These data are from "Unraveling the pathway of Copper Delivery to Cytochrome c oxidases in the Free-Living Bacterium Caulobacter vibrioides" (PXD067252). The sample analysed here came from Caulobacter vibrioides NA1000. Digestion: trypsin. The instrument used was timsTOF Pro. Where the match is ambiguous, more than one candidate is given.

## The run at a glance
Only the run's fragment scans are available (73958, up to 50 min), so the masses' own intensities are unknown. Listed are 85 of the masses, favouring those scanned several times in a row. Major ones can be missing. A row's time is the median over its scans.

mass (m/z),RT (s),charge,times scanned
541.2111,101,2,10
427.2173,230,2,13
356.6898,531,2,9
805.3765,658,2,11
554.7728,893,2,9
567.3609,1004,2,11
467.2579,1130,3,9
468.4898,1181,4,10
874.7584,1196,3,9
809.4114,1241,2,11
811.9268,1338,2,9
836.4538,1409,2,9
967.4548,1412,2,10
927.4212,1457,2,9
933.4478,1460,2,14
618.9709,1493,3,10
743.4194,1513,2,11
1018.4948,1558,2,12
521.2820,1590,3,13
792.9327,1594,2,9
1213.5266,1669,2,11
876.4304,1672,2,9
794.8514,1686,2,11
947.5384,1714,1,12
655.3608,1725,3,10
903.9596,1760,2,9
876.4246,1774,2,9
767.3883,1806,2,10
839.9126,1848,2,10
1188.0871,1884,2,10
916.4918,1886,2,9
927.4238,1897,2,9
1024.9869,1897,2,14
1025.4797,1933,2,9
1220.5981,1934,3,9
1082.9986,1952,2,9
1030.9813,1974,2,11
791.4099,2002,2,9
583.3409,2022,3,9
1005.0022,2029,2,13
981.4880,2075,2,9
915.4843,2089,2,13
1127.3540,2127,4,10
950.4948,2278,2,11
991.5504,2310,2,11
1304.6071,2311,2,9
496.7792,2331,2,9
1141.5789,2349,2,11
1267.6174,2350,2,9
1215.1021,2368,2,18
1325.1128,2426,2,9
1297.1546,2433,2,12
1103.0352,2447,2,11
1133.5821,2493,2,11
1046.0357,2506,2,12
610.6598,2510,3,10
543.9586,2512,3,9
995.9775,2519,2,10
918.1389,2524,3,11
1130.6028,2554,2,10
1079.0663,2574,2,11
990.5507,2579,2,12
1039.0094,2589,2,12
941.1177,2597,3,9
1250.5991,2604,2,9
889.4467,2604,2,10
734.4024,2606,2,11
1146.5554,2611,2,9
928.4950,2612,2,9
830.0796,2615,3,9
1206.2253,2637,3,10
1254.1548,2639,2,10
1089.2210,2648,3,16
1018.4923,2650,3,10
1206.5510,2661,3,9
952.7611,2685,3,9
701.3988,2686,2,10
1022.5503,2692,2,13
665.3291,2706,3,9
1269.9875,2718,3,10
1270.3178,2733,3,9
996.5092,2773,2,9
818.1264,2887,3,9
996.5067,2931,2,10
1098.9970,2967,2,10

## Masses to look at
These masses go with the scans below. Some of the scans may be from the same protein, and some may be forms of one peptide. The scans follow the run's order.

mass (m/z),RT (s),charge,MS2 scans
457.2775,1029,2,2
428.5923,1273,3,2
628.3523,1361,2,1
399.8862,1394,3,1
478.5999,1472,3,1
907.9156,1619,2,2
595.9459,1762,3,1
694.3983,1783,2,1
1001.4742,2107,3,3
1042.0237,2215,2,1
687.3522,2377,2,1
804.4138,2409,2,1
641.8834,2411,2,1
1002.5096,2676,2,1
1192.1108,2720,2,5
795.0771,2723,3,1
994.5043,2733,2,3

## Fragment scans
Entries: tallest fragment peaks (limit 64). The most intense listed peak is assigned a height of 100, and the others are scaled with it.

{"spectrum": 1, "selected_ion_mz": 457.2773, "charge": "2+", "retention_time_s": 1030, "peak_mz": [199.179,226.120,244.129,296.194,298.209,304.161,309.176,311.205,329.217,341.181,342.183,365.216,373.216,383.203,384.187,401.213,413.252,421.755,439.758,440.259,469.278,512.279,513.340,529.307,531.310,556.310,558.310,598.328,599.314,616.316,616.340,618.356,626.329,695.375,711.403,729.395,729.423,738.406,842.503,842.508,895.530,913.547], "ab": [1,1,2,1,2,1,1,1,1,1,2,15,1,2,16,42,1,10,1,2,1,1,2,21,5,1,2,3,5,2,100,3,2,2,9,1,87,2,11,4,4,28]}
Annotated peaks: 304.161: y2+ +ER, 401.213: y3+ +P, 529.307: y4+ +K, 616.340: y5+ +S, 729.423: y6+ +L, 365.216: y6++, 842.508: y7+ +L, 421.755: y7++, 298.209: b3+ +ALL, 513.340: b5+ +SK, 383.203: y3-H2O+, 384.187: y3-NH3+, 512.279: y4-NH3+, 598.328: y5-H2O+, 599.314: y5-NH3+, 913.547: parent+, 311.205: int(LSK-H2O), 329.217: int(LSK)
ID: ALLSKPER (99%)
From: UDP-N-acetylglucosamine--N-acetylmuramyl-(pentapeptide) pyrophosphoryl-undecaprenol N-acetylglucosamine transferase (murG, B8H091)

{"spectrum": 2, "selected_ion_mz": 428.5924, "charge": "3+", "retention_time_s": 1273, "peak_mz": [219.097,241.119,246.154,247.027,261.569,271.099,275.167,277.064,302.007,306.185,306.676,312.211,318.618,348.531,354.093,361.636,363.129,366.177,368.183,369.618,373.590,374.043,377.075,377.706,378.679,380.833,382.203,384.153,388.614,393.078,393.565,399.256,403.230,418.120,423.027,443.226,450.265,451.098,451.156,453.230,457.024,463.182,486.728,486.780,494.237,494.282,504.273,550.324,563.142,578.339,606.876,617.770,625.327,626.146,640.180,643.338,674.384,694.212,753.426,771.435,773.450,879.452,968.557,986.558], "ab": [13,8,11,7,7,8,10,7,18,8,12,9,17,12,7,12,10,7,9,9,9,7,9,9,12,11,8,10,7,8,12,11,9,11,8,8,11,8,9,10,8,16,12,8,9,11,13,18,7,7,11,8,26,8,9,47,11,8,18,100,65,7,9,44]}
Against scan 1, the neutral mass is about 370.22 Da heavier. Moved by the same mass, divided by the ion's charge: that scan's y2+ to 674.384 (y5+ here), y3+ to 771.435 (y6+ here), y5+ to 986.558 (y8+ here), y6++ to 550.324 (y9++ here), y7++ to 606.876 (y10++ here).
Annotated peaks: 674.384: y5+, 771.435: y6+ +P, 450.265: y7++ +K, 986.558: y8+ +S, 550.324: y9++ +L, 606.876: y10++ +L, 753.426: y6-H2O+, 377.706: y6-NH3++, 968.557: y8-H2O+, 625.327: int(PERLE)
ID: ALLSKPERLEK (99%)
From: UDP-N-acetylglucosamine--N-acetylmuramyl-(pentapeptide) pyrophosphoryl-undecaprenol N-acetylglucosamine transferase (murG, B8H091)

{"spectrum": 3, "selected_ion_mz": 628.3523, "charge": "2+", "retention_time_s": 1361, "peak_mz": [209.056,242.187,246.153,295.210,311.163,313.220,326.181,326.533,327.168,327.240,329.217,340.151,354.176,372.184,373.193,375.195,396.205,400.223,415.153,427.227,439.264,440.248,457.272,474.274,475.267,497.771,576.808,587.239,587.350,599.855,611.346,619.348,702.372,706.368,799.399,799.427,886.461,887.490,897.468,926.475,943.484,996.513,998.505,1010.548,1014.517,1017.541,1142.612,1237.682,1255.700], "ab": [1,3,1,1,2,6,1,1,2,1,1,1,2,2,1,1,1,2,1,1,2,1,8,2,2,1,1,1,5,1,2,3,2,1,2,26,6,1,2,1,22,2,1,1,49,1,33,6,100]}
Annotated peaks: 246.153: y2+ +AR, 375.195: y3+ +E, 474.274: y4+ +V, 587.350: y5+ +I, 702.372: y6+ +D, 799.427: y7+ +P, 400.223: y7++, 886.461: y8+ +S, 943.484: y9+ +G, 1014.517: y10+ +A, 1142.612: y11+ +K, 242.187: b2+ +LK, 313.220: b3+ +A, 457.272: b5+ +GS, 1010.548: b10+, 926.475: y9-NH3+, 996.513: y10-H2O+, 295.210: b3-H2O+, 439.264: b5-H2O+, 440.248: b5-NH3+, 326.181: b7-H2O++, 619.348: parent-H2O++, 1255.700: parent+
ID: LKAGSPDIVEAR (99%)
From: Imidazolonepropionase related amidohydrolase (CCNA_02051, A0A0H3C8U8)

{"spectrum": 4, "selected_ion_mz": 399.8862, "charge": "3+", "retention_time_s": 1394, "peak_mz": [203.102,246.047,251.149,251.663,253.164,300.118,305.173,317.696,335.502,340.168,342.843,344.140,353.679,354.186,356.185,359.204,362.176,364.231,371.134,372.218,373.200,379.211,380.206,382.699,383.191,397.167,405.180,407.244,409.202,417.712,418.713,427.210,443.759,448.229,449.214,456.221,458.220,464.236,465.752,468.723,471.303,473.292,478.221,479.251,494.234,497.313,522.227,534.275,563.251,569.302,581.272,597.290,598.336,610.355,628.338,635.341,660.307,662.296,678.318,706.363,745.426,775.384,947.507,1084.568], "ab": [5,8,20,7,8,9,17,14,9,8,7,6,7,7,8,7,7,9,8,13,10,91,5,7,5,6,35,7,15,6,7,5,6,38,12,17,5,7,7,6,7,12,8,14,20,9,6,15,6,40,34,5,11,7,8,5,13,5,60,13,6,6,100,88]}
Annotated peaks: 379.211: y3+ +GFR, 494.234: y4+ +N[+0.9840], 581.272: y5+ +S, 678.318: y6+ +P, 417.712: y7++ +R, 947.507: y8+ +L, 1084.568: y9+ +H, 251.149: b2+ +LH, 364.231: b3+ +L, 362.176: y3-NH3+, 563.251: y5-H2O+, 660.307: y6-H2O+, 409.202: y7-NH3++, 465.752: y8-NH3++, 534.275: y9-NH3++, 251.663: b4-H2O++, 300.118: int(PSN[+0.9840]), 456.221: int(RPSN[+0.9840])
ID: LHLRPSN[+0.9840]GFR (99%)
From: Two-component response regulator (CCNA_03434, A0A0H3CD95)

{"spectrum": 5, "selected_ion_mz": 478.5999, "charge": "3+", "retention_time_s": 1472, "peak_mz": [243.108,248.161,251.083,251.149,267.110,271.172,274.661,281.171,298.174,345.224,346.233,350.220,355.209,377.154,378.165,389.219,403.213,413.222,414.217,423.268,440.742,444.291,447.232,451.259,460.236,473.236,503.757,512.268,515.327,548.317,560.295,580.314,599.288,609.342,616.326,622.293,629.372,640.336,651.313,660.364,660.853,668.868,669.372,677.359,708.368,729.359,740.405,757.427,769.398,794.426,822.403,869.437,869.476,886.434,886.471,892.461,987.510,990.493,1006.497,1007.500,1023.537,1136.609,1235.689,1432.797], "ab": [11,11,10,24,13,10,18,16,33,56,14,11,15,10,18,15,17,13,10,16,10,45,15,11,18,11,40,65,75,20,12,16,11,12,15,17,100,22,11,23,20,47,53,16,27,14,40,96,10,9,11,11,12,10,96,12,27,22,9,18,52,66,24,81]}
Annotated peaks: 345.224: y3+ +LGR, 444.291: y4+ +V, 515.327: y5+ +A, 629.372: y6+ +N, 757.427: y7+ +Q, 886.471: y8+ +E, 1023.537: y9+ +H, 512.268: y9++, 1136.609: y10+ +I, 1235.689: y11+ +V, 668.868: y12++ +T, 298.174: b3+ +PTV, 548.317: b5+ +IH, 274.661: b5++, 677.359: b6+ +E, 403.213: b7++ +Q, 460.236: b8++ +N, 990.493: b9+ +A, 740.405: y7-NH3+, 869.437: y8-NH3+, 1006.497: y9-NH3+, 503.757: y9-NH3++, 560.295: y10-NH3++, 609.342: y11-H2O++, 660.364: y12-NH3++, 243.108: int(QN), 251.149: int(IH), 267.110: int(HE), 350.220: int(VIH), 669.372: y12++ isotope
ID: PTVIHEQNAVLGR (99%)
From: UDP-N-acetylglucosamine--N-acetylmuramyl-(pentapeptide) pyrophosphoryl-undecaprenol N-acetylglucosamine transferase (murG, B8H091)

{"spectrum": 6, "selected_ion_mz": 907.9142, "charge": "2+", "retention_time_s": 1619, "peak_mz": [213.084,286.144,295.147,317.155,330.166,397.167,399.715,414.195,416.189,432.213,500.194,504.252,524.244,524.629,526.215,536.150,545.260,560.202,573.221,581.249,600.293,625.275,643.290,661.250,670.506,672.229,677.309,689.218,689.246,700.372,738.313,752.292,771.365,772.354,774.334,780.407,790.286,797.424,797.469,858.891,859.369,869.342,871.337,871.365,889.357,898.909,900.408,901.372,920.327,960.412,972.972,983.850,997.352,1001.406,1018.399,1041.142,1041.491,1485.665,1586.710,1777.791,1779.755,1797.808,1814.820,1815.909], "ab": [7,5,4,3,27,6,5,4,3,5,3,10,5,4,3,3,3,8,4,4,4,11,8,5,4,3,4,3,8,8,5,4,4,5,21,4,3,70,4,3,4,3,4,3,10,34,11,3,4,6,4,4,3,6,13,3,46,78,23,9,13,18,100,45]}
Annotated peaks: 504.252: y5+, 700.372: y7+ +PV, 797.424: y8+ +P, 1041.491: y10+ +DE, 1485.665: y14+, 1586.710: y15+ +T, 330.166: b3+ +VET, 643.290: b6+ +PDT, 774.334: b7+ +M, 889.357: b8+ +D, 1018.399: b9+ +E, 780.407: y8-NH3+, 625.275: b6-H2O+, 898.909: parent-H2O++, 1814.820: parent+, 213.084: int(PD), 560.202: int(PDTMD), 689.246: int(PDTMDE)
ID: VETPDTMDEPPVGQSGR (99%)
From: Uncharacterized protein (CCNA_03901, A0A0H3ICZ4)

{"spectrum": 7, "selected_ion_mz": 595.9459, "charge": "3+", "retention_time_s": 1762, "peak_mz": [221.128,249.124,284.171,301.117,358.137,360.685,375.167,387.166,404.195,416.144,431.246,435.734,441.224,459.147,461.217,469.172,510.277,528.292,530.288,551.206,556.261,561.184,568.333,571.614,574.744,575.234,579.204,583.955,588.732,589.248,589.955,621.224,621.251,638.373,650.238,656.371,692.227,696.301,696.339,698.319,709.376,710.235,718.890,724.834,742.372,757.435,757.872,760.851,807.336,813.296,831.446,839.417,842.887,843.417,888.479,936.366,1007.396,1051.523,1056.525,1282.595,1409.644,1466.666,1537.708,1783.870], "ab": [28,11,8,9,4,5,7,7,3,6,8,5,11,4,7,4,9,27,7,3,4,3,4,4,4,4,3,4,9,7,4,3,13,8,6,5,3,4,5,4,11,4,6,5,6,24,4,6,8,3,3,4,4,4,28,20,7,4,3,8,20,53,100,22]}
Annotated peaks: 284.171: y2+ +HK, 431.246: y3+ +F, 528.292: y4+ +P, 757.435: y6+ +TK, 888.479: y7+ +M, 1051.523: y8+ +Y, 1409.644: y12+, 1466.666: y13+ +G, 1537.708: y14+ +A, 842.887: y15++ +F, 249.124: b2+ +TF, 435.734: y7-H2O++, 724.834: y13-H2O++, 760.851: y14-NH3++, 621.251: b12-NH3++, 221.128: a2+, 589.955: parent-H2O+++
ID: TFAGGADDYMTKPFHK (99%)
From: Cell cycle transcriptional regulator CtrA (ctrA, B8H358)

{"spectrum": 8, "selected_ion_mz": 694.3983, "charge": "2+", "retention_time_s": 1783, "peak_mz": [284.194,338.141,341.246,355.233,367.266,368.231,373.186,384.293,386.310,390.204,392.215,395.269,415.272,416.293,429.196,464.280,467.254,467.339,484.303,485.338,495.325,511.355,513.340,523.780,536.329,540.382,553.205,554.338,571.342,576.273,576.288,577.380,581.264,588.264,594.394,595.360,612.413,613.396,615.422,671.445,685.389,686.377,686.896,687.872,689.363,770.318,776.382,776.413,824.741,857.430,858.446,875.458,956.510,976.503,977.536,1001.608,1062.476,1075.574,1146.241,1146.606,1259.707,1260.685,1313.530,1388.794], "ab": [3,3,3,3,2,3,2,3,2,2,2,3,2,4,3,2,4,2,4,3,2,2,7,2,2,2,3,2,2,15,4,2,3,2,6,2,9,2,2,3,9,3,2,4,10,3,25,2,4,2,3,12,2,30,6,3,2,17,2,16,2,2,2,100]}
Annotated peaks: 390.204: y4+, 576.273: y6+ +GE, 689.363: y7+ +L, 776.382: y8+ +S, 875.458: y9+ +V, 976.503: y10+ +T, 1075.574: y11+ +V, 1146.606: y12+ +A, 1259.707: y13+ +L, 513.340: b5+, 612.413: b6+ +V, 373.186: y4-NH3+, 858.446: y9-NH3+, 395.269: b4-NH3+, 495.325: b5-H2O+, 594.394: b6-H2O+, 685.389: parent-H2O++, 284.194: int(LAV)
ID: KLAVTVSLGESGAR (99%)
From: Imidazolonepropionase related amidohydrolase (CCNA_02051, A0A0H3C8U8)

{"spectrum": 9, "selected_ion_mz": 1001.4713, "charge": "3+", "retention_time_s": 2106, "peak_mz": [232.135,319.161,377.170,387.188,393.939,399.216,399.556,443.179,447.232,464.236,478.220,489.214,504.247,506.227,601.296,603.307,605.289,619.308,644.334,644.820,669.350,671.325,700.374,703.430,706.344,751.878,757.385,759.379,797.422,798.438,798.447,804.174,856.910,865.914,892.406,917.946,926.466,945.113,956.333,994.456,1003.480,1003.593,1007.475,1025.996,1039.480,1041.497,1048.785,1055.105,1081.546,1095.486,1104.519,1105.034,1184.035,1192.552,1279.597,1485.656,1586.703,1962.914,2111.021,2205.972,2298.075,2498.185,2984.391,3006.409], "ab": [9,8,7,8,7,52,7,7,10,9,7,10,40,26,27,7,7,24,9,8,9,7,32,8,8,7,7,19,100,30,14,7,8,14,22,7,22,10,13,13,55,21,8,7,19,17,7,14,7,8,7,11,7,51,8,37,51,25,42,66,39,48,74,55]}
Relative to scan 6, the neutral mass is about 1187.58 Da heavier. Shared peaks include that scan's y5+, y7+, y8+, y10+, y14+ and y15+. Moved by the same mass: scan 6's b9+ to 2205.972 (b21+ here).
Annotated peaks: 447.232: y4+, 504.247: y5+ +G, 700.374: y7+ +PV, 797.422: y8+ +P, 399.216: y8++, 926.466: y9+ +E, 1041.497: y10+ +D, 1485.656: y14+, 1586.703: y15+ +T, 1007.475: y19++, 2111.021: y20+ +P, 1192.552: y23++ +SGE, 506.227: b5+, 619.308: b6+ +L, 706.344: b7+ +S, 892.406: b9+ +GE, 644.334: b13++, 759.379: b15++ +ET, 2205.972: b21+, 1184.035: y23-NH3++, 601.296: b6-H2O+, 856.910: b17-NH3++, 387.188: int(GELS), 443.179: int(ETPD)
ID: ATFGELSGEPAKVETPDTMDEPPVGQSGR (99%)
From: Uncharacterized protein (CCNA_03901, A0A0H3ICZ4)

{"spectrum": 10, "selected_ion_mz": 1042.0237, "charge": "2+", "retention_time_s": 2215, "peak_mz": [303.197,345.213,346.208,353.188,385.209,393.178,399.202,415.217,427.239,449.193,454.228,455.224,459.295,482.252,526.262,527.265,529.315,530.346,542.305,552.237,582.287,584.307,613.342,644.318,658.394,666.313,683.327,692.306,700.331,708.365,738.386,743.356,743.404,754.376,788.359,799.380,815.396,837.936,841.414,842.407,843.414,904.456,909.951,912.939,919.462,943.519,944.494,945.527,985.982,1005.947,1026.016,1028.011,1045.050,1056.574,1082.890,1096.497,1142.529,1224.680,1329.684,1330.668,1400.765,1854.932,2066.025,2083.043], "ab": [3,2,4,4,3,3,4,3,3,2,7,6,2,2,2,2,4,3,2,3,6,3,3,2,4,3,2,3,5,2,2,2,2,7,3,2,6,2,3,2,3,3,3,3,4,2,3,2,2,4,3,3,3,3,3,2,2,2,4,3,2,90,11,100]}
Annotated peaks: 345.213: y3+ +TPK, 1056.574: y10+, 1329.684: y12+ +SW, 1854.932: y18+, 454.228: b5+, 582.287: b6+ +Q, 683.327: b7+ +T, 754.376: b8+ +A, 841.414: b9+ +S, 842.407: y16-NH3++, 919.462: y18-NH3++, 666.313: b7-NH3+, 2083.043: parent+, 415.217: int(EALT), 455.224: int(PGAQT), 526.262: int(PGAQTA)
ID: LDPGAQTASWNGQVEALTPK (90%)
From: Two-component response regulator (CCNA_03434, A0A0H3CD95)

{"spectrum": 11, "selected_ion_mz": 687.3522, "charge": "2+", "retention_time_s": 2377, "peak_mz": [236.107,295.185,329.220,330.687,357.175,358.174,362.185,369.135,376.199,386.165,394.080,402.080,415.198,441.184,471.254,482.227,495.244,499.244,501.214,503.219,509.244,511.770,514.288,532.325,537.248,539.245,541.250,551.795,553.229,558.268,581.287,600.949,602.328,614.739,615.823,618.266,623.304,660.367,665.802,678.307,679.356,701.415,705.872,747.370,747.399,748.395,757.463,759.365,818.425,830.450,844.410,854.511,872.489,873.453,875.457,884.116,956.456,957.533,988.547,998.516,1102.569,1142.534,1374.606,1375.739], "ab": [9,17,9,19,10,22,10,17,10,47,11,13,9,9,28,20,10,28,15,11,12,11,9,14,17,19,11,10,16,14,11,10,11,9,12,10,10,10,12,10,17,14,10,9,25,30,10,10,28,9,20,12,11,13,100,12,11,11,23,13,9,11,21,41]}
Annotated peaks: 660.367: y6+, 747.399: y7+ +S, 818.425: y8+ +A, 875.457: y9+ +G, 988.547: y10+ +L, 1102.569: y11+ +N, 551.795: y11++, 386.165: b4+, 499.244: b5+ +L, 956.456: b10+, 514.288: y5-NH3+, 369.135: b4-NH3+, 482.227: b5-NH3+, 539.245: b6-NH3+, 358.174: a4+, 471.254: a5+
ID: PSSNLGASEISGVR (99%)
From: Imidazolonepropionase related amidohydrolase (CCNA_02051, A0A0H3C8U8)

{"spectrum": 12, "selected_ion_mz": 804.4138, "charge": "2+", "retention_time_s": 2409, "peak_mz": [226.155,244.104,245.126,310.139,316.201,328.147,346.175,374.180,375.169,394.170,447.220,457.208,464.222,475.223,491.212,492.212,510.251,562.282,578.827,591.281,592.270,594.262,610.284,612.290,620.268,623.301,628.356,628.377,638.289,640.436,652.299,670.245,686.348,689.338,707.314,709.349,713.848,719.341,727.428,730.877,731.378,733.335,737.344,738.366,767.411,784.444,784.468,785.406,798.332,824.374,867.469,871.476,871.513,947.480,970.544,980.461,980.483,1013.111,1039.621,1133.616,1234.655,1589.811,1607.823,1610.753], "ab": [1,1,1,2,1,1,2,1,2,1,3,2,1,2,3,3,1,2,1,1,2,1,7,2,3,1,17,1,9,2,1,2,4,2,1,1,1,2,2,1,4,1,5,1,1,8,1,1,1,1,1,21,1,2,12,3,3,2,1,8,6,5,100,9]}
Annotated peaks: 628.356: y5+, 727.428: y6+ +V, 784.444: y7+ +G, 871.476: y8+ +S, 970.544: y9+ +V, 1133.616: y10+ +Y, 1234.655: y11+ +T, 730.877: y13++ +PE, 245.126: b2+ +FP, 475.223: b4+ +ET, 638.289: b5+ +Y, 737.344: b6+ +V, 824.374: b7+ +S, 980.483: b9+ +GV, 767.411: y7-NH3+, 457.208: b4-H2O+, 620.268: b5-H2O+, 719.341: b6-H2O+, 346.175: a3+, 447.220: a4+, 610.284: a5+, 1607.823: parent+, 310.139: int(PET-H2O), 328.147: int(PET), 491.212: int(PETY)
ID: FPETYVSGVPVWAR (99%)
From: Uncharacterized protein (CCNA_03901, A0A0H3ICZ4)

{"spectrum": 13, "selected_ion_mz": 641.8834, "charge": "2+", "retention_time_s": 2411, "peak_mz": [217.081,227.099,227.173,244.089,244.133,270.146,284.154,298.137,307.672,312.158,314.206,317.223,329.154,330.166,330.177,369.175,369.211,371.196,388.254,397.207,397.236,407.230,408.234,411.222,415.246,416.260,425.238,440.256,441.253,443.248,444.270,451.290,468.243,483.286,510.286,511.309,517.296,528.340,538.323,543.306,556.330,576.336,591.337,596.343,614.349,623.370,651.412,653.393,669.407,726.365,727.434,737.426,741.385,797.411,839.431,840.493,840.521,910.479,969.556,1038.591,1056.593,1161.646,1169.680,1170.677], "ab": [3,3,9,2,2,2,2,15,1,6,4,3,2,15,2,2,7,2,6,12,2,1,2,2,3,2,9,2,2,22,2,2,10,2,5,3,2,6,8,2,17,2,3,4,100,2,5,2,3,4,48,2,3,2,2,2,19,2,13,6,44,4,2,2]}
Annotated peaks: 317.223: y3+ +VAK, 388.254: y4+ +A, 517.296: y5+ +E, 614.349: y6+ +P, 727.434: y7+ +I, 840.521: y8+ +L, 969.556: y9+ +E, 1056.593: y10+ +S, 1169.680: y11+ +L, 227.173: b2+ +LL, 314.206: b3+ +S, 443.248: b4+ +E, 556.330: b5+ +L, 669.407: b6+ +I, 596.343: y6-H2O+, 1038.591: y10-H2O+, 576.336: y11-H2O++, 425.238: b4-H2O+, 538.323: b5-H2O+, 651.412: b6-H2O+, 528.340: a5+, 217.081: int(SE), 298.137: int(PEA), 330.166: int(LSE), 397.207: int(PEAV), 411.222: int(IPEA), 468.243: int(PEAVA), 1170.677: y11+ isotope
ID: LLSELIPEAVAK (99%)
From: UDP-N-acetylglucosamine--N-acetylmuramyl-(pentapeptide) pyrophosphoryl-undecaprenol N-acetylglucosamine transferase (murG, B8H091)

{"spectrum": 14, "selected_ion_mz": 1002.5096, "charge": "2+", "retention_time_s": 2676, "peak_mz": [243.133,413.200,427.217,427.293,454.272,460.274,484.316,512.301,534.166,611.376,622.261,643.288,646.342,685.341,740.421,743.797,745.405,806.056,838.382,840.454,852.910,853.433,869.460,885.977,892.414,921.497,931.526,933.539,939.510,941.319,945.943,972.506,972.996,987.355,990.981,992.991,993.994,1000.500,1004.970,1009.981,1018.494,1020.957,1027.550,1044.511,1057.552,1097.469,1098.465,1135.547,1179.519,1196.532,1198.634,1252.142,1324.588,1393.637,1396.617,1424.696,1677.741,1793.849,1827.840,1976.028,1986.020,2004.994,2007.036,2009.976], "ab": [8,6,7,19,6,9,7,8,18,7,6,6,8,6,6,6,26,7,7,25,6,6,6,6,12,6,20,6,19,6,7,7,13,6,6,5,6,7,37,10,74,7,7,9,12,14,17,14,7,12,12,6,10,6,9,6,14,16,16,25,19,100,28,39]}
Annotated peaks: 460.274: y4+, 646.342: y6+ +AD, 745.405: y7+ +V, 1135.547: y10+ +GWM[+15.9949], 1393.637: y12+ +EE, 945.943: y17++, 512.301: b5+, 611.376: b6+ +V, 740.421: b7+ +E, 869.460: b8+ +E, 484.316: a5+, 993.994: parent-NH3++
ID: IVLEGVEEGWM[+15.9949]VADEIAK (90%)
From: Imidazolonepropionase related amidohydrolase (CCNA_02051, A0A0H3C8U8)

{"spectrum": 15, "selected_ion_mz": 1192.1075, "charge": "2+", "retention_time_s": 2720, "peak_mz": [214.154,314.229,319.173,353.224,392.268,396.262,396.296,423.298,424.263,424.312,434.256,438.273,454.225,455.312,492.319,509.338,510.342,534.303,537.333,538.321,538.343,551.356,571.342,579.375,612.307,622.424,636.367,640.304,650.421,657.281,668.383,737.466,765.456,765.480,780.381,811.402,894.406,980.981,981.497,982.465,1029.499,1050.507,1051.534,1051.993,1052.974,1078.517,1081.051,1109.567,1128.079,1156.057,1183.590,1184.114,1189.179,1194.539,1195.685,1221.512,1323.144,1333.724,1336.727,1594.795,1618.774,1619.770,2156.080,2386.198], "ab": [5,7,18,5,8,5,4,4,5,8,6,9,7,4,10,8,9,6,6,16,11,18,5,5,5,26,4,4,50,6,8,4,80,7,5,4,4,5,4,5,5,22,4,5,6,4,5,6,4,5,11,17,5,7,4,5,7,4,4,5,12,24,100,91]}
Annotated peaks: 319.173: y3+ +GSR, 1050.507: y10+, 1618.774: y15+, 2156.080: y20+, 1128.079: y21++ +V, 424.263: b5+, 537.333: b6+ +I, 650.421: b7+ +L, 765.456: b8+ +D, 1333.724: b13+, 396.262: a5+, 622.424: a7+, 1183.590: parent-NH3++, 423.298: int(PVIL), 538.321: int(PVILD)
ID: AGVPVILDPQDDLPGSFETLGSR (90%)
From: Imidazolonepropionase related amidohydrolase (CCNA_02051, A0A0H3C8U8)

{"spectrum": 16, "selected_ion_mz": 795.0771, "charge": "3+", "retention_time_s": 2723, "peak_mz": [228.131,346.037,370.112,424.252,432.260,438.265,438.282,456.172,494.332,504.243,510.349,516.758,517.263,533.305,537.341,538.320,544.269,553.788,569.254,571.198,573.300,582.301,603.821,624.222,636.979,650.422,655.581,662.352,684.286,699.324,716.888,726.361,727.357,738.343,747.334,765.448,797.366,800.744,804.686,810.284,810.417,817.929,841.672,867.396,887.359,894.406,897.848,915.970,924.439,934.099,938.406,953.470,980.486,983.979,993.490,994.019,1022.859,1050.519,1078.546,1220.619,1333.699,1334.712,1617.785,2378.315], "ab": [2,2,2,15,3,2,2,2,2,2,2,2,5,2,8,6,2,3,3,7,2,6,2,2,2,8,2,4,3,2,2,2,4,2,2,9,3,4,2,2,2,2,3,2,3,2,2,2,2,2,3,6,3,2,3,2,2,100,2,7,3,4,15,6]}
The same neutral mass as scan 15, at another charge and at about the same time. The peaks in common include that scan's b5+, b6+, b7+, b8+, b13+ and y10+.
Annotated peaks: 432.260: y4+, 533.305: y5+ +T, 662.352: y6+ +E, 953.470: y9+ +GSF, 1050.519: y10+ +P, 582.301: y11++ +L, 867.396: y16++, 980.486: y18++ +IL, 1078.546: y20++ +PV, 228.131: b3+ +AGV, 424.252: b5+ +PV, 537.341: b6+ +I, 650.422: b7+ +L, 765.448: b8+ +D, 1220.619: b12+, 1333.699: b13+ +L, 516.758: y10-H2O++, 573.300: y11-H2O++, 456.172: int(DPQD), 538.320: int(PVILD), 569.254: int(PQDDL), 1334.712: b13+ isotope
ID: AGVPVILDPQDDLPGSFETLGSR (99%)
From: Imidazolonepropionase related amidohydrolase (CCNA_02051, A0A0H3C8U8)

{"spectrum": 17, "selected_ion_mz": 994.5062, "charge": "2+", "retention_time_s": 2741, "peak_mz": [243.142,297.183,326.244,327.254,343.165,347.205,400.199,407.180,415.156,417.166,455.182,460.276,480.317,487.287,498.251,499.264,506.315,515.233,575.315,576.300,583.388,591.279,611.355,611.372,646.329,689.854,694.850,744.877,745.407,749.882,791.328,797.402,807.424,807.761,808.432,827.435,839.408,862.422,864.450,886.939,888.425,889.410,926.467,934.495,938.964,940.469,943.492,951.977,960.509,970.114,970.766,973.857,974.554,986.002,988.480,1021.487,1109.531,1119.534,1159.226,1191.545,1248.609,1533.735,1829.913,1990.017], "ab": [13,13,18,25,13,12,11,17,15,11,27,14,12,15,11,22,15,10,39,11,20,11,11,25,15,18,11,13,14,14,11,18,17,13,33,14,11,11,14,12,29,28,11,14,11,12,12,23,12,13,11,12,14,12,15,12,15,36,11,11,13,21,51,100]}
Against scan 14, the neutral mass is about 16.01 Da lighter. Recurring here: scan 14's b6+, y4+, y6+ and y7+. Moved by the same mass: that scan's y10+ to 1119.534.
Annotated peaks: 460.276: y4+, 646.329: y6+ +AD, 745.407: y7+ +V, 1119.534: y10+ +GWM, 1248.609: y11+ +E, 1533.735: y14+ +GVE, 888.425: y16++ +LE, 326.244: b3+ +IVL, 611.372: b6+ +EGV, 926.467: b9+ +EEG, 986.002: parent-NH3++
ID: IVLEGVEEGWMVADEIAK (99%)
From: Imidazolonepropionase related amidohydrolase (CCNA_02051, A0A0H3C8U8)

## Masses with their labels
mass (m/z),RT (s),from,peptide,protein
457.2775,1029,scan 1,ALLSKPER,murG
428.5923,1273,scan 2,ALLSKPERLEK,murG
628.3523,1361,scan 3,LKAGSPDIVEAR,Imidazolonepropionase related amidohydrolase (A0A0H3C8U8)
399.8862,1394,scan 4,LHLRPSN[+0.9840]GFR,Two-component response regulator (A0A0H3CD95)
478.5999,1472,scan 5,PTVIHEQNAVLGR,murG
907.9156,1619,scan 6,VETPDTMDEPPVGQSGR,Uncharacterized protein (A0A0H3ICZ4)
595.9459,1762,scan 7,TFAGGADDYMTKPFHK,ctrA
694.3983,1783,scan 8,KLAVTVSLGESGAR,Imidazolonepropionase related amidohydrolase (A0A0H3C8U8)
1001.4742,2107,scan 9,ATFGELSGEPAKVETPDTMDEPPVGQSGR,Uncharacterized protein (A0A0H3ICZ4)
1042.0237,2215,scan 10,LDPGAQTASWNGQVEALTPK,Two-component response regulator (A0A0H3CD95)
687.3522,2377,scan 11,PSSNLGASEISGVR,Imidazolonepropionase related amidohydrolase (A0A0H3C8U8)
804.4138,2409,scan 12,FPETYVSGVPVWAR,Uncharacterized protein (A0A0H3ICZ4)
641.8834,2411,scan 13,LLSELIPEAVAK,murG
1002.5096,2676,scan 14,IVLEGVEEGWM[+15.9949]VADEIAK,Imidazolonepropionase related amidohydrolase (A0A0H3C8U8)
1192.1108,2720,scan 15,AGVPVILDPQDDLPGSFETLGSR,Imidazolonepropionase related amidohydrolase (A0A0H3C8U8)
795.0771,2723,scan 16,AGVPVILDPQDDLPGSFETLGSR,Imidazolonepropionase related amidohydrolase (A0A0H3C8U8)
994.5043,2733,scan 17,IVLEGVEEGWMVADEIAK,Imidazolonepropionase related amidohydrolase (A0A0H3C8U8)

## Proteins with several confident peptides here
- Scans 1, 2, 5 and 13: 4 peptides of UDP-N-acetylglucosamine--N-acetylmuramyl-(pentapeptide) pyrophosphoryl-undecaprenol N-acetylglucosamine transferase (murG, B8H091). These scans cover residues 116-128, 197-208 and 325-335 of its 361 residues.
- Scans 3, 8, 11, 14, 15, 16 and 17: 5 peptides of Imidazolonepropionase related amidohydrolase (CCNA_02051, A0A0H3C8U8). These scans cover residues 80-93, 179-204 and 286-326 of its 450 residues.
- Scans 4 and 10: 2 peptides of Two-component response regulator (CCNA_03434, A0A0H3CD95). These scans cover residues 171-190 and 238-247 of its 270 residues.
- Scans 6, 9 and 12: 3 peptides of Uncharacterized protein (CCNA_03901, A0A0H3ICZ4). These scans cover residues 8-21 and 76-104 of its 107 residues.